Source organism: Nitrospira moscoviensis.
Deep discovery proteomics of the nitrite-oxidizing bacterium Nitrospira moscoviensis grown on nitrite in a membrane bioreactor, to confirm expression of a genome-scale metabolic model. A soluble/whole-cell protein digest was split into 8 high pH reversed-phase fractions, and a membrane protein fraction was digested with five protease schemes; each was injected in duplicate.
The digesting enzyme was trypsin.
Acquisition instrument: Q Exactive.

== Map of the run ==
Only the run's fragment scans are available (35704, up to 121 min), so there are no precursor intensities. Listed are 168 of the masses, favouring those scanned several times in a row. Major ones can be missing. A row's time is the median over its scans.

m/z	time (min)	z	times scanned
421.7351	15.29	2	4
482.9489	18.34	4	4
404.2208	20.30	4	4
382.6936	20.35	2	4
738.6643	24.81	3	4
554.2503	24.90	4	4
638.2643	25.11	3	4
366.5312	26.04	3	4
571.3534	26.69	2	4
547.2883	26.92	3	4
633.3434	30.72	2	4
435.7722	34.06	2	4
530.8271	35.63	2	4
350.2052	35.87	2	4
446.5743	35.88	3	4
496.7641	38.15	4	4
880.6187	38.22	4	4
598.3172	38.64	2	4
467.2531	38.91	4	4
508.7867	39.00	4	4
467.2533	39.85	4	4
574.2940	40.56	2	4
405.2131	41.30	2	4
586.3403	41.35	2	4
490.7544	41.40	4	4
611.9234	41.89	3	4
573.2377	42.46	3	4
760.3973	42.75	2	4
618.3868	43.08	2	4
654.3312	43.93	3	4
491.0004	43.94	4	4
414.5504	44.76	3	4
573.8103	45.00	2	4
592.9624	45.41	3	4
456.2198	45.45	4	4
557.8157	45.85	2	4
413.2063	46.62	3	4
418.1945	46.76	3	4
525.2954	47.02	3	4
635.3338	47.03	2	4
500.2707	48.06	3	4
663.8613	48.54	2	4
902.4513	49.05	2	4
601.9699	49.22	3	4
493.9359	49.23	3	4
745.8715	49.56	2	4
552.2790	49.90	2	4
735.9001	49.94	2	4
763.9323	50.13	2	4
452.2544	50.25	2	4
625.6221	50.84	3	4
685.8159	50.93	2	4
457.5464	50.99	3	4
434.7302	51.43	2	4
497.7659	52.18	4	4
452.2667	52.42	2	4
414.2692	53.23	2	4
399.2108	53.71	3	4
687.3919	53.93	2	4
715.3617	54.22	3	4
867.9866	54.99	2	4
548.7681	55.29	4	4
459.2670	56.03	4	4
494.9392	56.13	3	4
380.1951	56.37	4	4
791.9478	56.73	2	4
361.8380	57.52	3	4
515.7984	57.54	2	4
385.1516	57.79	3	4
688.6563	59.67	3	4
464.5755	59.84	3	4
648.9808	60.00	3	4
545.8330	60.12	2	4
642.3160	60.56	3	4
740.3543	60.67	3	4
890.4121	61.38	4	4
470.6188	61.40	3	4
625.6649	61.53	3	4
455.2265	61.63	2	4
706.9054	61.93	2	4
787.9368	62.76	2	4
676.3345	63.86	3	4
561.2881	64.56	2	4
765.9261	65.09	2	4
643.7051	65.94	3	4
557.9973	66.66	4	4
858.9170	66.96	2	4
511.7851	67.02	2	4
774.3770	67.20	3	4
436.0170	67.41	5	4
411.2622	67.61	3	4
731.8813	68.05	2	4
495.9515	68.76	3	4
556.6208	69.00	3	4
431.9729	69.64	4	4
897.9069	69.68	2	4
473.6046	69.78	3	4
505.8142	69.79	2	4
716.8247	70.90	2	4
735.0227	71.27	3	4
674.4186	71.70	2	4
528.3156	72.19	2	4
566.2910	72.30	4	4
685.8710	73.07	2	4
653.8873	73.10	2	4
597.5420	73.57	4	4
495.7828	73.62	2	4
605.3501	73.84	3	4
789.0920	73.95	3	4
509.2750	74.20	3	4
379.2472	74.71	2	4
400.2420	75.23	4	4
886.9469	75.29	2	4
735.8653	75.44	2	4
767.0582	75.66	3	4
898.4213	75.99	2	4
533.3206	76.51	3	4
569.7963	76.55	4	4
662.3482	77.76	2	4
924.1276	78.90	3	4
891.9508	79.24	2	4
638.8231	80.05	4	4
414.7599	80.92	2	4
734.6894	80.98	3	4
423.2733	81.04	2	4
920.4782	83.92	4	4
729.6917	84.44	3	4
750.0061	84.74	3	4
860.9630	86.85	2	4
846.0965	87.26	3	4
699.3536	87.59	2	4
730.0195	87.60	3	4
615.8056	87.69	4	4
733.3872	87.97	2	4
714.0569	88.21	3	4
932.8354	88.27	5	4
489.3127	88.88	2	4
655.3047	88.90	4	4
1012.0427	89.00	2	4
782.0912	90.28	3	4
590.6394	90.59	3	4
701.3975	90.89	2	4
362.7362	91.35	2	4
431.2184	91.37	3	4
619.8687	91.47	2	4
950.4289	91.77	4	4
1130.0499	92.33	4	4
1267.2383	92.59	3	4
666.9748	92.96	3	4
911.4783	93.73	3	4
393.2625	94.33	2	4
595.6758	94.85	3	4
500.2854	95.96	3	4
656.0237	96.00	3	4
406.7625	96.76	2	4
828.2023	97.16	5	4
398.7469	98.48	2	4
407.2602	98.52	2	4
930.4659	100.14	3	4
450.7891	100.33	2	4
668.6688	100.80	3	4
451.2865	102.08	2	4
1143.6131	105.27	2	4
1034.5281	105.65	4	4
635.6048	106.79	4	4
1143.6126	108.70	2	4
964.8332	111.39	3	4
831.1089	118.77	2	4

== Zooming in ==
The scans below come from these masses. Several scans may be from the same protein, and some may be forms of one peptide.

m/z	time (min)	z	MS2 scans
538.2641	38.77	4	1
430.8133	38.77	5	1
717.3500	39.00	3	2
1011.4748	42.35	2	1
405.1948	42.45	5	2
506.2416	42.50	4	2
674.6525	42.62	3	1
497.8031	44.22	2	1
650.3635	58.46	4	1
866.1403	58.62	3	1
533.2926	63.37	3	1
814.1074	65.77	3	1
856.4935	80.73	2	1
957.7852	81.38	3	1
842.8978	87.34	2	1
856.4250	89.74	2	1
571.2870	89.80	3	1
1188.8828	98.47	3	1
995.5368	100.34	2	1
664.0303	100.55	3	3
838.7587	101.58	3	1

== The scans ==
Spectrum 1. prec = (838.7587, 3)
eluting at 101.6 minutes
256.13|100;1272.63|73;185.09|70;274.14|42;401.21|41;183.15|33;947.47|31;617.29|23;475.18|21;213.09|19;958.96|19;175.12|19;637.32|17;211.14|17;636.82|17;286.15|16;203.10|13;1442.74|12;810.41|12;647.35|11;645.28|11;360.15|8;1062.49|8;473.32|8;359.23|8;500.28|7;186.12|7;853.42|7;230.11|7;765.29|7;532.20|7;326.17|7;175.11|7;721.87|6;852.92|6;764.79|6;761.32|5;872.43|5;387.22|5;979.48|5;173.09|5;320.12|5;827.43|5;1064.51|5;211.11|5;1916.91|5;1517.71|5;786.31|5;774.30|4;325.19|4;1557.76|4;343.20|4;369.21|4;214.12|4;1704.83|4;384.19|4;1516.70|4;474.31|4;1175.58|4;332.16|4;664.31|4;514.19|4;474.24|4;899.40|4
Sequences that fit:
#1 TTALPLPDFDGLPLDHYFVPER picked at isotope +1 (99%)
Ion assignments:
256.13|100 [b3-H2O];1272.63|73 [y10];185.09|70 [b2-H2O];274.14|42 [b3];401.21|41 [y3];183.15|33 [internal LP-CO];947.47|31 [y7];617.29|23 [?];475.18|21 [internal PDFD];213.09|19 [internal PD];958.96|19 [y16(2+)];175.12|19 [y1];637.32|17 [y10(2+) iso1];211.14|17 [internal LP];636.82|17 [y10(2+)];286.15|16 [y2-H2O];203.10|13 [b2];1442.74|12 [y12];810.41|12 [y6];647.35|11 [y5];645.28|11 [internal PDFDGL];360.15|8 [internal PDF];1062.49|8 [y8];473.32|8 [?];359.23|8 [a4];500.28|7 [y4];186.12|7 [?];853.42|7 [y14(2+) iso1];230.11|7 [?];765.29|7 [?];532.20|7 [internal PDFDG];326.17|7 [internal LPD];175.11|7 [a2];721.87|6 [y12(2+)];852.92|6 [y14(2+)];764.79|6 [?];761.32|5 [?];872.43|5 [?];387.22|5 [b4];979.48|5 [?];173.09|5 [internal TA];320.12|5 [internal FDG];827.43|5 [?];1064.51|5 [?];211.11|5 [?];1916.91|5 [y16];1517.71|5 [?];786.31|5 [?];774.30|4 [?];325.19|4 [?];1557.76|4 [y13];343.20|4 [?];369.21|4 [b4-H2O];214.12|4 [?];1704.83|4 [y14];384.19|4 [y3-NH3];1516.70|4 [?];474.31|4 [?];1175.58|4 [y9];332.16|4 [?];664.31|4 [?];514.19|4 [?];474.24|4 [y7(2+)];899.40|4 [?]

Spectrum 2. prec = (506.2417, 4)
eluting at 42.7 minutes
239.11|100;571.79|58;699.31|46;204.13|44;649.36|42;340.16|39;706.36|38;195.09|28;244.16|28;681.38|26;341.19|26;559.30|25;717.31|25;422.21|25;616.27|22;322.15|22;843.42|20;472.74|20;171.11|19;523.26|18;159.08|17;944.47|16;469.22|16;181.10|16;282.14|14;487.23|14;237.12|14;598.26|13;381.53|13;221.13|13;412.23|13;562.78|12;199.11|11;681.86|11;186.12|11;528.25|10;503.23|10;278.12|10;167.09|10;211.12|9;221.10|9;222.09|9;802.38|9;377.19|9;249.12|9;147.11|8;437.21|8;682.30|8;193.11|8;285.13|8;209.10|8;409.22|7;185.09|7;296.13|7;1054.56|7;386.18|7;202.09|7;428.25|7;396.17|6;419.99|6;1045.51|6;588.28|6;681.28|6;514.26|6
Sequences that fit:
#1 THTFETYPTTHFFAHGK (99%)
Ion assignments:
239.11|100 [b2];571.79|58 [y10(2+)];699.31|46 [b6-H2O];204.13|44 [y2];649.36|42 [?];340.16|39 [b3];706.36|38 [y6];195.09|28 [internal HG];244.16|28 [?];681.38|26 [?];341.19|26 [y3];559.30|25 [y5];717.31|25 [b6];422.21|25 [y7(2+)];616.27|22 [b5];322.15|22 [b3-H2O];843.42|20 [y7];472.74|20 [y8(2+)];171.11|19 [internal PT-CO];523.26|18 [y9(2+)];159.08|17 [?];944.47|16 [y8];469.22|16 [b4-H2O];181.10|16 [internal PT-H2O];282.14|14 [?];487.23|14 [b4];237.12|14 [?];598.26|13 [b5-H2O];381.53|13 [y10(3+)];221.13|13 [internal TF-CO];412.23|13 [y4];562.78|12 [y10-H2O(2+)];199.11|11 [internal PT];681.86|11 [?];186.12|11 [y2-H2O];528.25|10 [?];503.23|10 [internal HFFA];278.12|10 [?];167.09|10 [internal HG-CO];211.12|9 [a2];221.10|9 [b2-H2O];222.09|9 [?];802.38|9 [?];377.19|9 [?];249.12|9 [internal TF];147.11|8 [y1];437.21|8 [internal PTTH];682.30|8 [?];193.11|8 [?];285.13|8 [internal HF];209.10|8 [internal AH];409.22|7 [?];185.09|7 [?];296.13|7 [?];1054.56|7 [?];386.18|7 [internal HTF];202.09|7 [?];428.25|7 [?];396.17|6 [?];419.99|6 [?];1045.51|6 [y9];588.28|6 [a5];681.28|6 [?];514.26|6 [y9-H2O(2+)]

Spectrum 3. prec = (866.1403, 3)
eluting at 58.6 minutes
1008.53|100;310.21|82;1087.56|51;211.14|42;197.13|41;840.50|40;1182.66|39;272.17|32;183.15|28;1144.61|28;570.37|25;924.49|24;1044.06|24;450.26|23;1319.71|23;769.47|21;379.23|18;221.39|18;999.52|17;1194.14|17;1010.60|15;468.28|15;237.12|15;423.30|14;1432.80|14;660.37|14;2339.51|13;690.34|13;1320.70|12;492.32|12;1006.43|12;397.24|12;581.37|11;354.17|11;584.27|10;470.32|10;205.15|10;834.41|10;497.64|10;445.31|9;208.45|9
Sequences that fit:
#1 LPVLSAPAGQTELHGDAVAGAAPGLKR (99%)
Ion assignments:
1008.53|100 [y21(2+)];310.21|82 [b3];1087.56|51 [y23(2+)];211.14|42 [b2];197.13|41 [internal PV];840.50|40 [y9];1182.66|39 [y13];272.17|32 [?];183.15|28 [a2];1144.61|28 [?];570.37|25 [y5];924.49|24 [y19(2+)];1044.06|24 [y22(2+)];450.26|23 [?];1319.71|23 [y14];769.47|21 [y8];379.23|18 [?];221.39|18 [?];999.52|17 [y21-H2O(2+)];1194.14|17 [?];1010.60|15 [y11];468.28|15 [internal PVLSA];237.12|15 [?];423.30|14 [b4];1432.80|14 [y15];660.37|14 [?];2339.51|13 [?];690.34|13 [?];1320.70|12 [?];492.32|12 [b5-H2O];1006.43|12 [?];397.24|12 [internal PVLS];581.37|11 [b6];354.17|11 [internal PAGQ];584.27|10 [?];470.32|10 [?];205.15|10 [?];834.41|10 [?];497.64|10 [?];445.31|9 [?];208.45|9 [?]

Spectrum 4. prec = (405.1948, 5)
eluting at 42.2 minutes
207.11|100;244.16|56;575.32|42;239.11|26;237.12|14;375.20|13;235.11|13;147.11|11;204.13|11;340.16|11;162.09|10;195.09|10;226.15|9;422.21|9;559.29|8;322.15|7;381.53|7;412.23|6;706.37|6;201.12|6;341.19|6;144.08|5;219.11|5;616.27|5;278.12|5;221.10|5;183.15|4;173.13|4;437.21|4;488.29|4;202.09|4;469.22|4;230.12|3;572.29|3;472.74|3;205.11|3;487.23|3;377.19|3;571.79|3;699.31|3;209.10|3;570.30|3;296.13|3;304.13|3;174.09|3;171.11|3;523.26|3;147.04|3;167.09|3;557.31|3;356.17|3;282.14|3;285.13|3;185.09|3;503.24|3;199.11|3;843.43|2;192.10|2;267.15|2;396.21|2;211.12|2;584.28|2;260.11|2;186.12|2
The same neutral mass as scan 2, in a different charge state and at about the same time. Recurring here: scan 2's y5, y6, y7, y7(2+), y8(2+), y9(2+), y10(2+) and y10(3+).
Sequences that fit:
#1 THTFETYPTTHFFAHGK (99%)
Ion assignments:
207.11|100 [?];244.16|56 [?];575.32|42 [?];239.11|26 [b2];237.12|14 [?];375.20|13 [?];235.11|13 [?];147.11|11 [y1];204.13|11 [y2];340.16|11 [b3];162.09|10 [?];195.09|10 [?];226.15|9 [?];422.21|9 [y7(2+)];559.29|8 [y5];322.15|7 [b3-H2O];381.53|7 [y10(3+)];412.23|6 [y4];706.37|6 [y6];201.12|6 [?];341.19|6 [y3];144.08|5 [?];219.11|5 [?];616.27|5 [b5];278.12|5 [?];221.10|5 [b2-H2O];183.15|4 [?];173.13|4 [?];437.21|4 [internal PTTH];488.29|4 [?];202.09|4 [?];469.22|4 [b4-H2O];230.12|3 [?];572.29|3 [y10(2+) iso1];472.74|3 [y8(2+)];205.11|3 [?];487.23|3 [b4];377.19|3 [?];571.79|3 [y10(2+)];699.31|3 [b6-H2O];209.10|3 [?];570.30|3 [?];296.13|3 [?];304.13|3 [?];174.09|3 [?];171.11|3 [?];523.26|3 [y9(2+)];147.04|3 [?];167.09|3 [?];557.31|3 [?];356.17|3 [internal FAH];282.14|3 [?];285.13|3 [?];185.09|3 [?];503.24|3 [internal HFFA];199.11|3 [?];843.43|2 [y7];192.10|2 [?];267.15|2 [?];396.21|2 [?];211.12|2 [a2];584.28|2 [internal PTTHF];260.11|2 [?];186.12|2 [y2-H2O]

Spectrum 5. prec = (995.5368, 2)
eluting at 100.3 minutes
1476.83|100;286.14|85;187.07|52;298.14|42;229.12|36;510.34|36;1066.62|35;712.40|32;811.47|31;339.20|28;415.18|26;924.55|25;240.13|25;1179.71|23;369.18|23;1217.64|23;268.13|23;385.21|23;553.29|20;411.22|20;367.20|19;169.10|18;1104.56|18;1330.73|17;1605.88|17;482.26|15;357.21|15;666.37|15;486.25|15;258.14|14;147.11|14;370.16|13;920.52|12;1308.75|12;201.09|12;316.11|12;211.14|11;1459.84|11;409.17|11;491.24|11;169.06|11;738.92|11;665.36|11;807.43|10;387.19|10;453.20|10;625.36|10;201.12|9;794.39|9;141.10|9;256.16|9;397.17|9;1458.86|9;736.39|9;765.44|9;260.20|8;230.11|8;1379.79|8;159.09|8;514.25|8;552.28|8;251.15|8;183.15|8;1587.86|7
Sequences that fit:
#1 EGVVEPAELAALVSDHLLK (90%)
Ion assignments:
1476.83|100 [y14];286.14|85 [b3];187.07|52 [b2];298.14|42 [internal EPA];229.12|36 [internal VE];510.34|36 [y4];1066.62|35 [y10];712.40|32 [y6];811.47|31 [y7];339.20|28 [?];415.18|26 [?];924.55|25 [y8];240.13|25 [?];1179.71|23 [y11];369.18|23 [?];1217.64|23 [?];268.13|23 [b3-H2O];385.21|23 [b4];553.29|20 [internal PAELAA];411.22|20 [internal PAEL];367.20|19 [b4-H2O];169.10|18 [internal PA];1104.56|18 [?];1330.73|17 [?];1605.88|17 [y15];482.26|15 [internal PAELA];357.21|15 [a4];666.37|15 [?];486.25|15 [a5];258.14|14 [a3];147.11|14 [y1];370.16|13 [?];920.52|12 [?];1308.75|12 [y12];201.09|12 [internal AE];316.11|12 [?];211.14|11 [?];1459.84|11 [?];409.17|11 [?];491.24|11 [?];169.06|11 [b2-H2O];738.92|11 [y14(2+)];665.36|11 [?];807.43|10 [?];387.19|10 [?];453.20|10 [internal SDHL];625.36|10 [y5];201.12|9 [internal VE-CO];794.39|9 [?];141.10|9 [internal PA-CO];256.16|9 [internal GVV];397.17|9 [?];1458.86|9 [?];736.39|9 [?];765.44|9 [?];260.20|8 [y2];230.11|8 [?];1379.79|8 [y13];159.09|8 [?];514.25|8 [b5];552.28|8 [?];251.15|8 [internal HL];183.15|8 [?];1587.86|7 [y15-H2O]

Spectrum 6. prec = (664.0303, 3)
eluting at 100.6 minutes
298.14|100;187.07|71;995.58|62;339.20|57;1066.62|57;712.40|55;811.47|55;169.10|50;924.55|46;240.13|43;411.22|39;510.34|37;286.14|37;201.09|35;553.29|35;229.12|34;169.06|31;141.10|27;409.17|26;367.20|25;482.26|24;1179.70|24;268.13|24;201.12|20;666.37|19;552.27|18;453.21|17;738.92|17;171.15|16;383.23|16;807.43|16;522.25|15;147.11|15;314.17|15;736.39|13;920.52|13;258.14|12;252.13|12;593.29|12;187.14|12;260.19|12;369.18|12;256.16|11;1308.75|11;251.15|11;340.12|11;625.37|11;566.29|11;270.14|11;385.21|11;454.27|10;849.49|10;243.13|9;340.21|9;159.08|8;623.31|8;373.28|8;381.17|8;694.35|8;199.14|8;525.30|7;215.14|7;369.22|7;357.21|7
The same neutral mass as scan 5, in a different charge state and at about the same time. Shared peaks include scan 5's y5, y6, y7, y8, y10, y11, y12 and y14(2+).
Sequences that fit:
#1 EGVVEPAELAALVSDHLLK (99%)
Ion assignments:
298.14|100 [internal EPA];187.07|71 [b2];995.58|62 [y9];339.20|57 [?];1066.62|57 [y10];712.40|55 [y6];811.47|55 [y7];169.10|50 [internal PA];924.55|46 [y8];240.13|43 [?];411.22|39 [internal PAEL];510.34|37 [y4];286.14|37 [b3];201.09|35 [internal AE];553.29|35 [internal PAELAA];229.12|34 [internal VE];169.06|31 [b2-H2O];141.10|27 [internal PA-CO];409.17|26 [?];367.20|25 [b4-H2O];482.26|24 [internal PAELA];1179.70|24 [y11];268.13|24 [b3-H2O];201.12|20 [internal VE-CO];666.37|19 [?];552.27|18 [?];453.21|17 [internal SDHL];738.92|17 [y14(2+)];171.15|16 [internal VV-CO];383.23|16 [?];807.43|16 [?];522.25|15 [?];147.11|15 [y1];314.17|15 [internal AEL];736.39|13 [?];920.52|13 [?];258.14|12 [a3];252.13|12 [?];593.29|12 [b6-H2O];187.14|12 [y3(2+)];260.19|12 [y2];369.18|12 [?];256.16|11 [internal GVV];1308.75|11 [y12];251.15|11 [internal HL];340.12|11 [internal SDH];625.37|11 [y5];566.29|11 [?];270.14|11 [?];385.21|11 [b4];454.27|10 [y8-NH3(2+)];849.49|10 [?];243.13|9 [internal EL];340.21|9 [?];159.08|8 [a2];623.31|8 [?];373.28|8 [y3];381.17|8 [?];694.35|8 [?];199.14|8 [internal VV];525.30|7 [y10-NH3(2+)];215.14|7 [internal EL-CO];369.22|7 [?];357.21|7 [a4]

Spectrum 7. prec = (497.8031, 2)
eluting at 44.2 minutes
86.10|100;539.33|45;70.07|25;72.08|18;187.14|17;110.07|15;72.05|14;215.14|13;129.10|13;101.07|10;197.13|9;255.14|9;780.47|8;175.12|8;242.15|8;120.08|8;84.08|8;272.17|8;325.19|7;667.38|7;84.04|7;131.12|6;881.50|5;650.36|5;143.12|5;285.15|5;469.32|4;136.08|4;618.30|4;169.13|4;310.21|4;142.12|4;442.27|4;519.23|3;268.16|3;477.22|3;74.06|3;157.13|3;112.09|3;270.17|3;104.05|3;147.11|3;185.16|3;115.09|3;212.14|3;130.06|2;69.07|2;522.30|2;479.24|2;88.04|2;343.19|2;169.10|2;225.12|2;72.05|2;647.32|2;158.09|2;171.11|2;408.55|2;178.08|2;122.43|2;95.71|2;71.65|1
Sequences that fit:
#1 ITIQPGLPR (99%)
Ion assignments:
86.10|100 [immonium L/I];539.33|45 [y5];70.07|25 [immonium P];72.08|18 [?];187.14|17 [a2];110.07|15 [?];72.05|14 [?];215.14|13 [b2];129.10|13 [?];101.07|10 [immonium Q];197.13|9 [b2-H2O];255.14|9 [y2-NH3];780.47|8 [y7];175.12|8 [y1];242.15|8 [internal IQ];120.08|8 [?];84.08|8 [?];272.17|8 [y2];325.19|7 [?];667.38|7 [y6];84.04|7 [immonium Q-NH3];131.12|6 [?];881.50|5 [?];650.36|5 [y6-NH3];143.12|5 [internal GL-CO];285.15|5 [?];469.32|4 [?];136.08|4 [?];618.30|4 [?];169.13|4 [?];310.21|4 [b3-H2O];142.12|4 [?];442.27|4 [y4];519.23|3 [?];268.16|3 [internal PGL];477.22|3 [?];74.06|3 [immonium T];157.13|3 [?];112.09|3 [immonium R-NH3];270.17|3 [y5(2+)];104.05|3 [?];147.11|3 [?];185.16|3 [?];115.09|3 [?];212.14|3 [?];130.06|2 [?];69.07|2 [?];522.30|2 [y5-NH3];479.24|2 [?];88.04|2 [?];343.19|2 [internal TIQ];169.10|2 [?];225.12|2 [?];72.05|2 [?];647.32|2 [?];158.09|2 [y1-NH3];171.11|2 [internal GL];408.55|2 [?];178.08|2 [?];122.43|2 [?];95.71|2 [?];71.65|1 [?]

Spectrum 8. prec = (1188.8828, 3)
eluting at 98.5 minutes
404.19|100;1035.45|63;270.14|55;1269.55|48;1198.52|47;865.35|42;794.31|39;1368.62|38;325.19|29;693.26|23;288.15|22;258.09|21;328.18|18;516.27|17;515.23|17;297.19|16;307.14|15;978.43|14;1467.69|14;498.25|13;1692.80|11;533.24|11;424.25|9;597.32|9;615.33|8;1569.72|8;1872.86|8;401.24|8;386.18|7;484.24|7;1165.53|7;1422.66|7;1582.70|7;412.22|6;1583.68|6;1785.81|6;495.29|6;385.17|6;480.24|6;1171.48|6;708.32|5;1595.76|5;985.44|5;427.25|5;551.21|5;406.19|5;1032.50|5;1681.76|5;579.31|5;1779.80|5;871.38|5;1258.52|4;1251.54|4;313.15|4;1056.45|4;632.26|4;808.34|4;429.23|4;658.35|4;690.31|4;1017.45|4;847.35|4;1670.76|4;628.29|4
Sequences that fit:
#1 STVLDVSDANYKEFTDSPGAVVAYGLATC(+57.02)EPC(+57.02)K (99%)
Ion assignments:
404.19|100 [y3];1035.45|63 [y9];270.14|55 [b3-H2O];1269.55|48 [y11];1198.52|47 [y10];865.35|42 [y7];794.31|39 [y6];1368.62|38 [y12];325.19|29 [internal PGAV];693.26|23 [y5];288.15|22 [b3];258.09|21 [internal PC(+57.02)];328.18|18 [internal VLD];516.27|17 [b5];515.23|17 [y4-H2O];297.19|16 [?];307.14|15 [y2];978.43|14 [y8];1467.69|14 [y13];498.25|13 [b5-H2O];1692.80|11 [y16];533.24|11 [y4];424.25|9 [internal PGAVV];597.32|9 [b6-H2O];615.33|8 [b6];1569.72|8 [b14];1872.86|8 [?];401.24|8 [b4];386.18|7 [y3-H2O];484.24|7 [?];1165.53|7 [b11];1422.66|7 [b13];1582.70|7 [y29(2+)];412.22|6 [?];1583.68|6 [?];1785.81|6 [b16];495.29|6 [internal PGAVVA];385.17|6 [?];480.24|6 [?];1171.48|6 [?];708.32|5 [?];1595.76|5 [y15];985.44|5 [b18(2+)];427.25|5 [internal VLDV];551.21|5 [?];406.19|5 [?];1032.50|5 [?];1681.76|5 [?];579.31|5 [?];1779.80|5 [?];871.38|5 [?];1258.52|4 [?];1251.54|4 [y11-H2O];313.15|4 [internal SPGA];1056.45|4 [?];632.26|4 [?];808.34|4 [?];429.23|4 [internal TVLD];658.35|4 [?];690.31|4 [?];1017.45|4 [y9-H2O];847.35|4 [?];1670.76|4 [?];628.29|4 [?]

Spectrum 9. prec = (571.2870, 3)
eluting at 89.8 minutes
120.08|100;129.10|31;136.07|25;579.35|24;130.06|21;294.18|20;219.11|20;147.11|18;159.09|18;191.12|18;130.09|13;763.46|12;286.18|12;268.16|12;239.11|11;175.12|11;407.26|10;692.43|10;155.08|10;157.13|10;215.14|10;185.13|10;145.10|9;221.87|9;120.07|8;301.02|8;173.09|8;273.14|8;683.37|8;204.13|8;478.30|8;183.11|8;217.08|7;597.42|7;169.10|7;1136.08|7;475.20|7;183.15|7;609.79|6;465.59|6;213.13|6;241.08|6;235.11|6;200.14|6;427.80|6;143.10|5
Sequences that fit:
#1 FAATNEDEAALTALFK (99%)
Ion assignments:
120.08|100 [immonium F];129.10|31 [y1-H2O];136.07|25 [?];579.35|24 [y5];130.06|21 [?];294.18|20 [y2];219.11|20 [b2];147.11|18 [y1];159.09|18 [?];191.12|18 [a2];130.09|13 [y1-NH3];763.46|12 [y7];286.18|12 [internal ALT];268.16|12 [internal ALT-H2O];239.11|11 [?];175.12|11 [?];407.26|10 [y3];692.43|10 [y6];155.08|10 [internal AT-H2O];157.13|10 [internal AL-CO];215.14|10 [internal LT];185.13|10 [internal AL];145.10|9 [internal AT-CO];221.87|9 [?];120.07|8 [?];301.02|8 [?];173.09|8 [internal AT];273.14|8 [?];683.37|8 [?];204.13|8 [y3(2+)];478.30|8 [y4];183.11|8 [?];217.08|7 [?];597.42|7 [?];169.10|7 [?];1136.08|7 [?];475.20|7 [?];183.15|7 [?];609.79|6 [?];465.59|6 [?];213.13|6 [?];241.08|6 [?];235.11|6 [?];200.14|6 [?];427.80|6 [?];143.10|5 [?]

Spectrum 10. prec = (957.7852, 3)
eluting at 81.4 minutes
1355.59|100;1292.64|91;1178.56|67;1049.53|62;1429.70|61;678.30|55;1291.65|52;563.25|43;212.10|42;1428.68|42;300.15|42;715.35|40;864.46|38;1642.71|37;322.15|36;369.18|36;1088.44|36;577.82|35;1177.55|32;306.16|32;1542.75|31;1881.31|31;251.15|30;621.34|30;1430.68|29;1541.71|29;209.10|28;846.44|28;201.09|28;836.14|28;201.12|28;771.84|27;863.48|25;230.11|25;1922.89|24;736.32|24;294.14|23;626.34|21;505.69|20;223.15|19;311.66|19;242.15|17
Sequences that fit:
#1 QTVGVSDSVSGLVTWPVAHSEGDEGMAR (90%)
Ion assignments:
1355.59|100 [y13];1292.64|91 [?];1178.56|67 [?];1049.53|62 [?];1429.70|61 [?];678.30|55 [y13(2+)];1291.65|52 [?];563.25|43 [y5];212.10|42 [b2-H2O];1428.68|42 [?];300.15|42 [?];715.35|40 [?];864.46|38 [?];1642.71|37 [y15];322.15|36 [?];369.18|36 [b4-NH3];1088.44|36 [y10];577.82|35 [?];1177.55|32 [?];306.16|32 [?];1542.75|31 [?];1881.31|31 [?];251.15|30 [?];621.34|30 [?];1430.68|29 [?];1541.71|29 [?];209.10|28 [y4-NH3(2+)];846.44|28 [?];201.09|28 [?];836.14|28 [?];201.12|28 [?];771.84|27 [?];863.48|25 [?];230.11|25 [b2];1922.89|24 [?];736.32|24 [?];294.14|23 [?];626.34|21 [?];505.69|20 [?];223.15|19 [?];311.66|19 [?];242.15|17 [?]

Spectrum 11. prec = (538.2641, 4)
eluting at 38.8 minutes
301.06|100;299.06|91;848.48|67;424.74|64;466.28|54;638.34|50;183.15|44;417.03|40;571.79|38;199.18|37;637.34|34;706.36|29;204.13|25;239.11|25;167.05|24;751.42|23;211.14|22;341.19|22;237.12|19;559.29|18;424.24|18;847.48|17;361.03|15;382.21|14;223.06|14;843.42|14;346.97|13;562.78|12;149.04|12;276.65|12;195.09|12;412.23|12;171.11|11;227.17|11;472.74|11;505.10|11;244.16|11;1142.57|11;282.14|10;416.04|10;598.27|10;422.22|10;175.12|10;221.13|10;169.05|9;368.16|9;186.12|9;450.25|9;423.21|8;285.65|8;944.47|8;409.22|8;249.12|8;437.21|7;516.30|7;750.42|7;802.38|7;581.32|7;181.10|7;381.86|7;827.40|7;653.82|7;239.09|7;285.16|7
Relative to scan 2, this peptide measures about 128.09 Da heavier. The peaks in common include scan 2's y4, y5, y6, y7, y7(2+), y8, y8(2+) and y10(2+).
Sequences that fit:
#1 KTHTFETYPTTHFFAHGK (99%)
Ion assignments:
301.06|100 [?];299.06|91 [?];848.48|67 [?];424.74|64 [?];466.28|54 [?];638.34|50 [?];183.15|44 [?];417.03|40 [?];571.79|38 [y10(2+)];199.18|37 [?];637.34|34 [?];706.36|29 [y6];204.13|25 [y2];239.11|25 [?];167.05|24 [?];751.42|23 [?];211.14|22 [?];341.19|22 [y3];237.12|19 [?];559.29|18 [y5];424.24|18 [?];847.48|17 [?];361.03|15 [?];382.21|14 [?];223.06|14 [?];843.42|14 [y7];346.97|13 [?];562.78|12 [y10-H2O(2+)];149.04|12 [?];276.65|12 [?];195.09|12 [?];412.23|12 [y4];171.11|11 [?];227.17|11 [?];472.74|11 [y8(2+)];505.10|11 [?];244.16|11 [?];1142.57|11 [y10];282.14|10 [?];416.04|10 [?];598.27|10 [?];422.22|10 [y7(2+)];175.12|10 [?];221.13|10 [?];169.05|9 [?];368.16|9 [?];186.12|9 [y2-H2O];450.25|9 [b4-H2O];423.21|8 [b7(2+)];285.65|8 [?];944.47|8 [y8];409.22|8 [?];249.12|8 [?];437.21|7 [?];516.30|7 [?];750.42|7 [?];802.38|7 [?];581.32|7 [?];181.10|7 [?];381.86|7 [?];827.40|7 [b7-H2O];653.82|7 [?];239.09|7 [?];285.16|7 [?]
Apparently also in the isolation window: ILPLGNPPPR (2+, m/z 537.32): 175.12 = y1, 227.17 = b2, 466.28 = y4, 637.34 = y6, 750.42 = y7, 847.48 = y8

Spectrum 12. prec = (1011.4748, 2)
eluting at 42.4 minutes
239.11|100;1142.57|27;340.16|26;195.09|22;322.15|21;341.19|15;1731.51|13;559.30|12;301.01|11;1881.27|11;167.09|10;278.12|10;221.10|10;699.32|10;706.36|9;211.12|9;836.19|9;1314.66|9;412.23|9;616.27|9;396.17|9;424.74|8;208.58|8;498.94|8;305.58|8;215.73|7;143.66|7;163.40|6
Same neutral mass as scan 4, in a different charge state and at about the same time. Shared peaks include that scan's b2, b3, b5, y3, y4, y5 and y6.
Sequences that fit:
#1 THTFETYPTTHFFAHGK (99%)
Ion assignments:
239.11|100 [b2];1142.57|27 [y10];340.16|26 [b3];195.09|22 [internal HG];322.15|21 [b3-H2O];341.19|15 [y3];1731.51|13 [?];559.30|12 [y5];301.01|11 [?];1881.27|11 [?];167.09|10 [internal HG-CO];278.12|10 [?];221.10|10 [b2-H2O];699.32|10 [b6-H2O];706.36|9 [y6];211.12|9 [a2];836.19|9 [?];1314.66|9 [?];412.23|9 [y4];616.27|9 [b5];396.17|9 [?];424.74|8 [?];208.58|8 [?];498.94|8 [?];305.58|8 [?];215.73|7 [?];143.66|7 [?];163.40|6 [?]

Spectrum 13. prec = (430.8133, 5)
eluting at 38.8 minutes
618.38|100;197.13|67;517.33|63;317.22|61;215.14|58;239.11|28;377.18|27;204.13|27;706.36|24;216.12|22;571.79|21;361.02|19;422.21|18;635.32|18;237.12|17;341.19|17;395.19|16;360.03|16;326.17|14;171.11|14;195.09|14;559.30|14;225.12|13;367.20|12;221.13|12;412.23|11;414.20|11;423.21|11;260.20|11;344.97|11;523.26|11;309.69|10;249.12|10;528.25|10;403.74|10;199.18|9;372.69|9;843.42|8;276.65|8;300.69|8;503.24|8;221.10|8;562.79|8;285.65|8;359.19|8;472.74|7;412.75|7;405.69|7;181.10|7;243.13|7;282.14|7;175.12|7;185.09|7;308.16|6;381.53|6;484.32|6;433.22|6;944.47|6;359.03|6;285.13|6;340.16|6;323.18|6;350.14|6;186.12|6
The same neutral mass as scan 11, at another charge and at about the same time. Shared peaks include scan 11's y4, y5, y6, y7, y7(2+), y8, y8(2+) and y10(2+).
Sequences that fit:
#1 KTHTFETYPTTHFFAHGK (99%)
Ion assignments:
618.38|100 [?];197.13|67 [?];517.33|63 [?];317.22|61 [?];215.14|58 [?];239.11|28 [?];377.18|27 [?];204.13|27 [y2];706.36|24 [y6];216.12|22 [?];571.79|21 [y10(2+)];361.02|19 [?];422.21|18 [y7(2+)];635.32|18 [?];237.12|17 [?];341.19|17 [y3];395.19|16 [?];360.03|16 [?];326.17|14 [?];171.11|14 [?];195.09|14 [?];559.30|14 [y5];225.12|13 [?];367.20|12 [?];221.13|12 [?];412.23|11 [y4];414.20|11 [b7-H2O(2+)];423.21|11 [b7(2+)];260.20|11 [?];344.97|11 [?];523.26|11 [y9(2+)];309.69|10 [?];249.12|10 [?];528.25|10 [?];403.74|10 [?];199.18|9 [?];372.69|9 [b6(2+)];843.42|8 [y7];276.65|8 [?];300.69|8 [?];503.24|8 [internal HFFA];221.10|8 [?];562.79|8 [y10-H2O(2+)];285.65|8 [?];359.19|8 [?];472.74|7 [y8(2+)];412.75|7 [?];405.69|7 [?];181.10|7 [?];243.13|7 [?];282.14|7 [?];175.12|7 [?];185.09|7 [?];308.16|6 [b5(2+)];381.53|6 [y10(3+)];484.32|6 [?];433.22|6 [?];944.47|6 [y8];359.03|6 [?];285.13|6 [?];340.16|6 [internal THT];323.18|6 [y3-H2O];350.14|6 [?];186.12|6 [y2-H2O]

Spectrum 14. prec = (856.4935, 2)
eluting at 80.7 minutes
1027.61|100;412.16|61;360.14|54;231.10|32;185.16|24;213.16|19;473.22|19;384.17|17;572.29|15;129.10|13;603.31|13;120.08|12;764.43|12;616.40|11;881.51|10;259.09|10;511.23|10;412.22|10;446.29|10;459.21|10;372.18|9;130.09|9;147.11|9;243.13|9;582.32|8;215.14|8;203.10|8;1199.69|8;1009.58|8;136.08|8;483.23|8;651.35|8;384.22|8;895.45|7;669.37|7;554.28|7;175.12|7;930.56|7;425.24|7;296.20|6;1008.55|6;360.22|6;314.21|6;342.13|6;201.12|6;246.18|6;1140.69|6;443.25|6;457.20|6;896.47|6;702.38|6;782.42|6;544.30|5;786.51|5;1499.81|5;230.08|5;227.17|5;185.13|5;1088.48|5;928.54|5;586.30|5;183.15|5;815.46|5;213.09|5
Sequences that fit:
#1 LVTEEIPGSGIGLSIVK (99%)
Ion assignments:
1027.61|100 [y11];412.16|61 [?];360.14|54 [internal TEE];231.10|32 [?];185.16|24 [a2];213.16|19 [b2];473.22|19 [internal TEEI];384.17|17 [?];572.29|15 [b5];129.10|13 [y1-H2O];603.31|13 [?];120.08|12 [?];764.43|12 [?];616.40|11 [y6];881.51|10 [?];259.09|10 [?];511.23|10 [?];412.22|10 [internal PGSGI];446.29|10 [y4];459.21|10 [internal VTEE];372.18|9 [internal EEI];130.09|9 [y1-NH3];147.11|9 [y1];243.13|9 [?];582.32|8 [?];215.14|8 [?];203.10|8 [?];1199.69|8 [?];1009.58|8 [?];136.08|8 [?];483.23|8 [?];651.35|8 [?];384.22|8 [?];895.45|7 [?];669.37|7 [?];554.28|7 [b5-H2O];175.12|7 [?];930.56|7 [y10];425.24|7 [b4-H2O];296.20|6 [b3-H2O];1008.55|6 [?];360.22|6 [?];314.21|6 [b3];342.13|6 [internal TEE-H2O];201.12|6 [?];246.18|6 [y2];1140.69|6 [y12];443.25|6 [b4];457.20|6 [?];896.47|6 [?];702.38|6 [?];782.42|6 [b7];544.30|5 [a5];786.51|5 [y8];1499.81|5 [y15];230.08|5 [?];227.17|5 [?];185.13|5 [?];1088.48|5 [?];928.54|5 [?];586.30|5 [?];183.15|5 [?];815.46|5 [?];213.09|5 [?]

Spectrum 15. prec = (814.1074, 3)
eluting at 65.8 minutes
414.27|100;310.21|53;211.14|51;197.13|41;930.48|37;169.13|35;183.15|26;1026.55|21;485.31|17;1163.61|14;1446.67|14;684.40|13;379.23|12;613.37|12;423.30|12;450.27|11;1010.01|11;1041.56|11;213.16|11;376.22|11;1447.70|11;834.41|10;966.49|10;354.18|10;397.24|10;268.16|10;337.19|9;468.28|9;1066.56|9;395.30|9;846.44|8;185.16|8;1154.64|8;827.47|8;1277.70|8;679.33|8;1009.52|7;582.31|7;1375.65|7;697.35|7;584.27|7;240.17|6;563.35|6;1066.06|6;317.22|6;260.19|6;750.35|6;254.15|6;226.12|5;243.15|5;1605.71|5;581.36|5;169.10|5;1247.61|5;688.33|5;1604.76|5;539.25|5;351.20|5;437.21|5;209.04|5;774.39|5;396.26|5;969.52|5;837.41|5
Relative to scan 3, the neutral mass is about 156.10 Da lighter. The peaks in common include scan 3's b2, b3, b4 and b6. Moved by the same mass: scan 3's y5 to 414.27 (y4 here), y8 to 613.37 (y7 here), y9 to 684.40 (y8 here), y13 to 1026.55 (y12 here), y14 to 1163.61 (y13 here).
Sequences that fit:
#1 LPVLSAPAGQTELHGDAVAGAAPGLK (99%)
Ion assignments:
414.27|100 [y4];310.21|53 [b3];211.14|51 [b2];197.13|41 [internal PV];930.48|37 [y20(2+)];169.13|35 [internal PV-CO];183.15|26 [a2];1026.55|21 [y12];485.31|17 [y5];1163.61|14 [y13];1446.67|14 [?];684.40|13 [y8];379.23|12 [?];613.37|12 [y7];423.30|12 [b4];450.27|11 [?];1010.01|11 [y22(2+) iso1];1041.56|11 [?];213.16|11 [internal VL];376.22|11 [?];1447.70|11 [?];834.41|10 [?];966.49|10 [?];354.18|10 [internal PAGQ];397.24|10 [y4-NH3];268.16|10 [internal PGL];337.19|9 [?];468.28|9 [y5-NH3];1066.56|9 [y23(2+) iso1];395.30|9 [a4];846.44|8 [y18(2+)];185.16|8 [internal VL-CO];1154.64|8 [?];827.47|8 [?];1277.70|8 [b13];679.33|8 [?];1009.52|7 [y22(2+)];582.31|7 [y13(2+)];1375.65|7 [?];697.35|7 [?];584.27|7 [internal PAGQTE];240.17|6 [?];563.35|6 [b6-H2O];1066.06|6 [y23(2+)];317.22|6 [y3];260.19|6 [y2];750.35|6 [?];254.15|6 [?];226.12|5 [internal PAG];243.15|5 [?];1605.71|5 [?];581.36|5 [b6];169.10|5 [internal AP];1247.61|5 [?];688.33|5 [?];1604.76|5 [?];539.25|5 [?];351.20|5 [?];437.21|5 [internal ELHG];209.04|5 [?];774.39|5 [?];396.26|5 [y4-H2O];969.52|5 [y11];837.41|5 [?]

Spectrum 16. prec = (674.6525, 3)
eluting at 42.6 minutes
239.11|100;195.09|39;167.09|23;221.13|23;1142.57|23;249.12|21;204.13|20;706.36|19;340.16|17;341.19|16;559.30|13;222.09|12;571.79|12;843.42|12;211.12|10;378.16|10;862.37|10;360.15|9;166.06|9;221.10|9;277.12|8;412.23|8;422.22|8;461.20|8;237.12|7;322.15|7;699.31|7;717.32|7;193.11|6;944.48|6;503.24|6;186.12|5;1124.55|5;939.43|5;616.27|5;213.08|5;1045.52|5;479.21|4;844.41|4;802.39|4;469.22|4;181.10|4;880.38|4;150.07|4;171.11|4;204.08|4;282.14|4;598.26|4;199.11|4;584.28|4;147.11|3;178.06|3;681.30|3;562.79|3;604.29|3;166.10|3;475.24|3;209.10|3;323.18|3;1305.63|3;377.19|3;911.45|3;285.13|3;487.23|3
Same neutral mass as scan 12, in a different charge state and at about the same time. Recurring here: that scan's b2, b3, b5, y3, y4, y5, y6 and y10.
Sequences that fit:
#1 THTFETYPTTHFFAHGK (99%)
Ion assignments:
239.11|100 [b2];195.09|39 [internal HG];167.09|23 [internal HG-CO];221.13|23 [internal TF-CO];1142.57|23 [y10];249.12|21 [internal TF];204.13|20 [y2];706.36|19 [y6];340.16|17 [b3];341.19|16 [y3];559.30|13 [y5];222.09|12 [?];571.79|12 [y10(2+)];843.42|12 [y7];211.12|10 [a2];378.16|10 [internal TFE];862.37|10 [b7-H2O];360.15|9 [internal TFE-H2O];166.06|9 [?];221.10|9 [b2-H2O];277.12|8 [internal FE];412.23|8 [y4];422.22|8 [y7(2+)];461.20|8 [?];237.12|7 [?];322.15|7 [b3-H2O];699.31|7 [b6-H2O];717.32|7 [b6];193.11|6 [?];944.48|6 [?];503.24|6 [internal HFFA];186.12|5 [y2-H2O];1124.55|5 [y10-H2O];939.43|5 [?];616.27|5 [b5];213.08|5 [?];1045.52|5 [y9];479.21|4 [internal TFET];844.41|4 [?];802.39|4 [?];469.22|4 [b4-H2O];181.10|4 [internal PT-H2O];880.38|4 [b7];150.07|4 [?];171.11|4 [internal PT-CO];204.08|4 [?];282.14|4 [?];598.26|4 [b5-H2O];199.11|4 [internal PT];584.28|4 [internal PTTHF];147.11|3 [y1];178.06|3 [?];681.30|3 [?];562.79|3 [y10-H2O(2+)];604.29|3 [?];166.10|3 [?];475.24|3 [?];209.10|3 [internal AH];323.18|3 [y3-H2O];1305.63|3 [y11];377.19|3 [?];911.45|3 [?];285.13|3 [internal HF];487.23|3 [b4]

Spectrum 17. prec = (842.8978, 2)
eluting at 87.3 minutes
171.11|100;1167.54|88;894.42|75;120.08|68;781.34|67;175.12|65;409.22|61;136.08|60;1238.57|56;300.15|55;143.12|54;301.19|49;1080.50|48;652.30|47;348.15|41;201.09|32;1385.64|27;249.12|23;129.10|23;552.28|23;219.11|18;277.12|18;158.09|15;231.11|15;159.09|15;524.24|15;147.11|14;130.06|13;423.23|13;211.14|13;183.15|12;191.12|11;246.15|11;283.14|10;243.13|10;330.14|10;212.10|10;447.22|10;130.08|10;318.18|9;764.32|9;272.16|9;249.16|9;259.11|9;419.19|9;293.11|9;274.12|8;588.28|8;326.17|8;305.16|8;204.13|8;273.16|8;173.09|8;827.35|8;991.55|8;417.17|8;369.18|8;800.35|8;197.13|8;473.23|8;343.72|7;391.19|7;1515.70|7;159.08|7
Sequences that fit:
#1 VAEFASWLEQDYAR (99%)
Ion assignments:
171.11|100 [b2];1167.54|88 [y9];894.42|75 [y7];120.08|68 [immonium F];781.34|67 [y6];175.12|65 [y1];409.22|61 [y3];136.08|60 [immonium Y];1238.57|56 [y10];300.15|55 [b3];143.12|54 [a2];301.19|49 [?];1080.50|48 [y8];652.30|47 [y5];348.15|41 [internal AEF];201.09|32 [internal AE];1385.64|27 [y11];249.12|23 [internal EF-CO];129.10|23 [?];552.28|23 [?];219.11|18 [internal FA];277.12|18 [internal EF];158.09|15 [y1-NH3];231.11|15 [?];159.09|15 [immonium W];524.24|15 [y4];147.11|14 [?];130.06|13 [?];423.23|13 [?];211.14|13 [?];183.15|12 [?];191.12|11 [internal FA-CO];246.15|11 [y2];283.14|10 [?];243.13|10 [internal LE];330.14|10 [internal AEF-H2O];212.10|10 [?];447.22|10 [b4];130.08|10 [?];318.18|9 [?];764.32|9 [y6-NH3];272.16|9 [a3];249.16|9 [?];259.11|9 [internal EF-H2O];419.19|9 [internal AEFA];293.11|9 [?];274.12|8 [internal SW];588.28|8 [?];326.17|8 [?];305.16|8 [?];204.13|8 [?];273.16|8 [?];173.09|8 [internal AE-CO];827.35|8 [?];991.55|8 [?];417.17|8 [?];369.18|8 [?];800.35|8 [?];197.13|8 [?];473.23|8 [?];343.72|7 [?];391.19|7 [?];1515.70|7 [?];159.08|7 [internal AS]

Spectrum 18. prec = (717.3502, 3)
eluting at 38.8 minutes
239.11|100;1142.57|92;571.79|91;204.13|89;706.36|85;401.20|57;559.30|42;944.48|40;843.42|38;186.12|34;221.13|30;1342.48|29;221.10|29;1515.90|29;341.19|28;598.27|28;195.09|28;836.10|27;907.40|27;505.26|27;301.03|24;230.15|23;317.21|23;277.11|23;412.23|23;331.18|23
The same neutral mass as scan 13, in a different charge state and at about the same time. The peaks in common include scan 13's y2, y3, y4, y5, y6, y7, y8 and y10(2+).
Sequences that fit:
#1 KTHTFETYPTTHFFAHGK (99%)
Ion assignments:
239.11|100 [internal TH];1142.57|92 [y10];571.79|91 [y10(2+)];204.13|89 [y2];706.36|85 [y6];401.20|57 [?];559.30|42 [y5];944.48|40 [y8];843.42|38 [y7];186.12|34 [y2-H2O];221.13|30 [?];1342.48|29 [?];221.10|29 [internal TH-H2O];1515.90|29 [?];341.19|28 [y3];598.27|28 [?];195.09|28 [internal HG];836.10|27 [?];907.40|27 [?];505.26|27 [?];301.03|24 [?];230.15|23 [b2];317.21|23 [?];277.11|23 [internal FE];412.23|23 [y4];331.18|23 [?]

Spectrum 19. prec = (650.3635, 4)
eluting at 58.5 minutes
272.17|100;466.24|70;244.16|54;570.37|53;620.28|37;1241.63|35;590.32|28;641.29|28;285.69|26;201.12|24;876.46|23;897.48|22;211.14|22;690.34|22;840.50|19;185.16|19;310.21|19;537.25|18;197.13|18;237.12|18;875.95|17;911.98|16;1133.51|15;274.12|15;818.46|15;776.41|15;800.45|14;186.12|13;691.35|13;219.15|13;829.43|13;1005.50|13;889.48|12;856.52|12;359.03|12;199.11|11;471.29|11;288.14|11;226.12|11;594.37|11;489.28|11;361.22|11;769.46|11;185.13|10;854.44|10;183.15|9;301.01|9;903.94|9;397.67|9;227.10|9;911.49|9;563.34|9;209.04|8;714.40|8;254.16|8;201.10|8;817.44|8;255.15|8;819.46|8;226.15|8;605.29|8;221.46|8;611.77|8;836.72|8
Sequences that fit:
#1 LPVLSAPAGQTELHGDAVAGAAPGLKR picked at isotope +2 (60%)
Ion assignments:
272.17|100 [?];466.24|70 [?];244.16|54 [?];570.37|53 [y5];620.28|37 [?];1241.63|35 [?];590.32|28 [?];641.29|28 [?];285.69|26 [y5(2+)];201.12|24 [?];876.46|23 [?];897.48|22 [?];211.14|22 [b2];690.34|22 [?];840.50|19 [y9];185.16|19 [?];310.21|19 [b3];537.25|18 [?];197.13|18 [?];237.12|18 [?];875.95|17 [?];911.98|16 [?];1133.51|15 [?];274.12|15 [?];818.46|15 [?];776.41|15 [?];800.45|14 [?];186.12|13 [?];691.35|13 [?];219.15|13 [?];829.43|13 [b17(2+)];1005.50|13 [?];889.48|12 [?];856.52|12 [?];359.03|12 [?];199.11|11 [?];471.29|11 [?];288.14|11 [?];226.12|11 [?];594.37|11 [?];489.28|11 [?];361.22|11 [?];769.46|11 [y8];185.13|10 [?];854.44|10 [?];183.15|9 [a2];301.01|9 [?];903.94|9 [?];397.67|9 [?];227.10|9 [?];911.49|9 [?];563.34|9 [?];209.04|8 [?];714.40|8 [?];254.16|8 [?];201.10|8 [?];817.44|8 [?];255.15|8 [?];819.46|8 [?];226.15|8 [?];605.29|8 [?];221.46|8 [?];611.77|8 [?];836.72|8 [?]

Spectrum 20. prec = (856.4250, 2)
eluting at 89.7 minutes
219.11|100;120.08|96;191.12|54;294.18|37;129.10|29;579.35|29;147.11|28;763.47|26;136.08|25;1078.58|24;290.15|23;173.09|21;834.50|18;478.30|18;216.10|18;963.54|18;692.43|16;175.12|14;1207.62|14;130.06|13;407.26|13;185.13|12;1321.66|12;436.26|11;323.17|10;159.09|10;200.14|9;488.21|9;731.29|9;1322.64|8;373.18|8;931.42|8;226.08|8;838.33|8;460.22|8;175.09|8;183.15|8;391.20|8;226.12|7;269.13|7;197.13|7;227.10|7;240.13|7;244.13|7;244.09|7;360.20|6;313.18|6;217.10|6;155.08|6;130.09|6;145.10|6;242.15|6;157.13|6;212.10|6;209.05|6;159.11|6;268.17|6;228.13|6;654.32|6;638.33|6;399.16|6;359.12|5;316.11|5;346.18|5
The same neutral mass as scan 9, in a different charge state and at about the same time. The peaks in common include that scan's b2, y1, y2, y3, y4, y5, y6 and y7.
Sequences that fit:
#1 FAATNEDEAALTALFK (99%)
Ion assignments:
219.11|100 [b2];120.08|96 [immonium F];191.12|54 [a2];294.18|37 [y2];129.10|29 [y1-H2O];579.35|29 [y5];147.11|28 [y1];763.47|26 [y7];136.08|25 [?];1078.58|24 [y10];290.15|23 [b3];173.09|21 [internal AT];834.50|18 [y8];478.30|18 [y4];216.10|18 [internal TN];963.54|18 [y9];692.43|16 [y6];175.12|14 [?];1207.62|14 [y11];130.06|13 [?];407.26|13 [y3];185.13|12 [internal AL];1321.66|12 [y12];436.26|11 [?];323.17|10 [?];159.09|10 [?];200.14|9 [?];488.21|9 [b5-NH3];731.29|9 [b7-H2O];1322.64|8 [?];373.18|8 [b4-H2O];931.42|8 [?];226.08|8 [internal NE-H2O];838.33|8 [?];460.22|8 [?];175.09|8 [?];183.15|8 [?];391.20|8 [b4];226.12|7 [internal AAT-H2O];269.13|7 [?];197.13|7 [?];227.10|7 [?];240.13|7 [?];244.13|7 [internal AAT];244.09|7 [internal NE];360.20|6 [?];313.18|6 [?];217.10|6 [?];155.08|6 [internal AT-H2O];130.09|6 [y1-NH3];145.10|6 [internal AT-CO];242.15|6 [?];157.13|6 [internal AL-CO];212.10|6 [?];209.05|6 [?];159.11|6 [?];268.17|6 [?];228.13|6 [?];654.32|6 [?];638.33|6 [?];399.16|6 [?];359.12|5 [internal NED];316.11|5 [internal DEA];346.18|5 [?]

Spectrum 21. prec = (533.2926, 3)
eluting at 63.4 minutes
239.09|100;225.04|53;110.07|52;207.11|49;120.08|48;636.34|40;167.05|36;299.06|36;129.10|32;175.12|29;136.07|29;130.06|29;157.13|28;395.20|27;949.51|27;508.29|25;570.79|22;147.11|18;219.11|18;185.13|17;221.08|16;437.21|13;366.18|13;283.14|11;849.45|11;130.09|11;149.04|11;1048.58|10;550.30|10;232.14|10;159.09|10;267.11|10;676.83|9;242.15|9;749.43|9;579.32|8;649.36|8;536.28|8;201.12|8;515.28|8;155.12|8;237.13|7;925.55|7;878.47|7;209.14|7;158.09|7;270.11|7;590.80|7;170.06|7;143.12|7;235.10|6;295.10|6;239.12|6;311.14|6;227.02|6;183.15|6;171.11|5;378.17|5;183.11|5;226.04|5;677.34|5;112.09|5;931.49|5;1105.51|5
Sequences that fit:
#1 IAVEHVAELGALYGR (99%)
Ion assignments:
239.09|100 [?];225.04|53 [?];110.07|52 [immonium H];207.11|49 [?];120.08|48 [?];636.34|40 [y6];167.05|36 [?];299.06|36 [?];129.10|32 [?];175.12|29 [y1];136.07|29 [immonium Y];130.06|29 [?];157.13|28 [a2];395.20|27 [y3];949.51|27 [y9];508.29|25 [y4];570.79|22 [?];147.11|18 [?];219.11|18 [?];185.13|17 [b2];221.08|16 [?];437.21|13 [internal AVEH];366.18|13 [internal VEH];283.14|11 [?];849.45|11 [b8];130.09|11 [?];149.04|11 [?];1048.58|10 [y10];550.30|10 [b5];232.14|10 [y2];159.09|10 [?];267.11|10 [?];676.83|9 [?];242.15|9 [internal LGA];749.43|9 [y7];579.32|8 [y5];649.36|8 [b6];536.28|8 [?];201.12|8 [?];515.28|8 [?];155.12|8 [?];237.13|7 [?];925.55|7 [?];878.47|7 [y8];209.14|7 [?];158.09|7 [y1-NH3];270.11|7 [?];590.80|7 [?];170.06|7 [?];143.12|7 [?];235.10|6 [?];295.10|6 [?];239.12|6 [?];311.14|6 [?];227.02|6 [?];183.15|6 [?];171.11|5 [?];378.17|5 [y3-NH3];183.11|5 [?];226.04|5 [?];677.34|5 [?];112.09|5 [immonium R-NH3];931.49|5 [y9-H2O];1105.51|5 [?]

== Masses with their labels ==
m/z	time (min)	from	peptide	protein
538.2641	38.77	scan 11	KTHTFETYPTTHFFAHGK	Putative Thioredoxin (A0A0K2GIL5)
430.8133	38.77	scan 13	KTHTFETYPTTHFFAHGK	Putative Thioredoxin (A0A0K2GIL5)
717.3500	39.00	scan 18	KTHTFETYPTTHFFAHGK	Putative Thioredoxin (A0A0K2GIL5)
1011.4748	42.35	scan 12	THTFETYPTTHFFAHGK	Putative Thioredoxin (A0A0K2GIL5)
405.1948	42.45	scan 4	THTFETYPTTHFFAHGK	Putative Thioredoxin (A0A0K2GIL5)
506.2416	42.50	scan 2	THTFETYPTTHFFAHGK	Putative Thioredoxin (A0A0K2GIL5)
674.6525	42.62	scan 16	THTFETYPTTHFFAHGK	Putative Thioredoxin (A0A0K2GIL5)
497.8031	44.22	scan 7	ITIQPGLPR	histidine kinase (A0A0K2GJ87)
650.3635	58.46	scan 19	LPVLSAPAGQTELHGDAVAGAAPGLKR picked at isotope +2 (uncertain)	histidine kinase (A0A0K2GJ87), if the peptide is right
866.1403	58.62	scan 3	LPVLSAPAGQTELHGDAVAGAAPGLKR	histidine kinase (A0A0K2GJ87)
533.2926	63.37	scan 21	IAVEHVAELGALYGR	rlp
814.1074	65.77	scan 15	LPVLSAPAGQTELHGDAVAGAAPGLK	histidine kinase (A0A0K2GJ87)
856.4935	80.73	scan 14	LVTEEIPGSGIGLSIVK	histidine kinase (A0A0K2GJ87)
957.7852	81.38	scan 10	QTVGVSDSVSGLVTWPVAHSEGDEGMAR	Radical SAM core domain-containing protein (A0A0K2GBA0)
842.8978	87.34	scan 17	VAEFASWLEQDYAR	histidine kinase (A0A0K2GJ87)
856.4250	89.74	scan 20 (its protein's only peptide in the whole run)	FAATNEDEAALTALFK	Uncharacterized protein (A0A0K2GCJ5) (rests on one peptide)
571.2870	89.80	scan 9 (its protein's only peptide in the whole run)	FAATNEDEAALTALFK	Uncharacterized protein (A0A0K2GCJ5) (rests on one peptide)
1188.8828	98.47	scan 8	STVLDVSDANYKEFTDSPGAVVAYGLATC(+57.02)EPC(+57.02)K	Putative Thioredoxin (A0A0K2GIL5)
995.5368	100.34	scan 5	EGVVEPAELAALVSDHLLK	Putative Thioredoxin (A0A0K2GIL5)
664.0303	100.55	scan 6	EGVVEPAELAALVSDHLLK	Putative Thioredoxin (A0A0K2GIL5)
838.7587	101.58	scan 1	TTALPLPDFDGLPLDHYFVPER picked at isotope +1	Radical SAM core domain-containing protein (A0A0K2GBA0)

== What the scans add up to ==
- Scans 1 and 10: 2 peptides of Radical SAM core domain-containing protein (NITMOv2_1729, A0A0K2GBA0). These scans cover residues 321-342 and 616-643 of its 650 residues.
- Scans 2, 4, 5, 6, 8, 11, 12, 13, 16 and 18: 4 peptides of Putative Thioredoxin (NITMOv2_4333, A0A0K2GIL5). These scans cover residues 2-34, 68-85 and 91-109 of its 109 residues.
- Scans 3, 7, 14, 15 and 17: 5 peptides of histidine kinase (NITMOv2_4540, A0A0K2GJ87). These scans cover residues 458-471, 538-546, 614-630 and 656-682 of its 685 residues. Scan 19 may belong here too.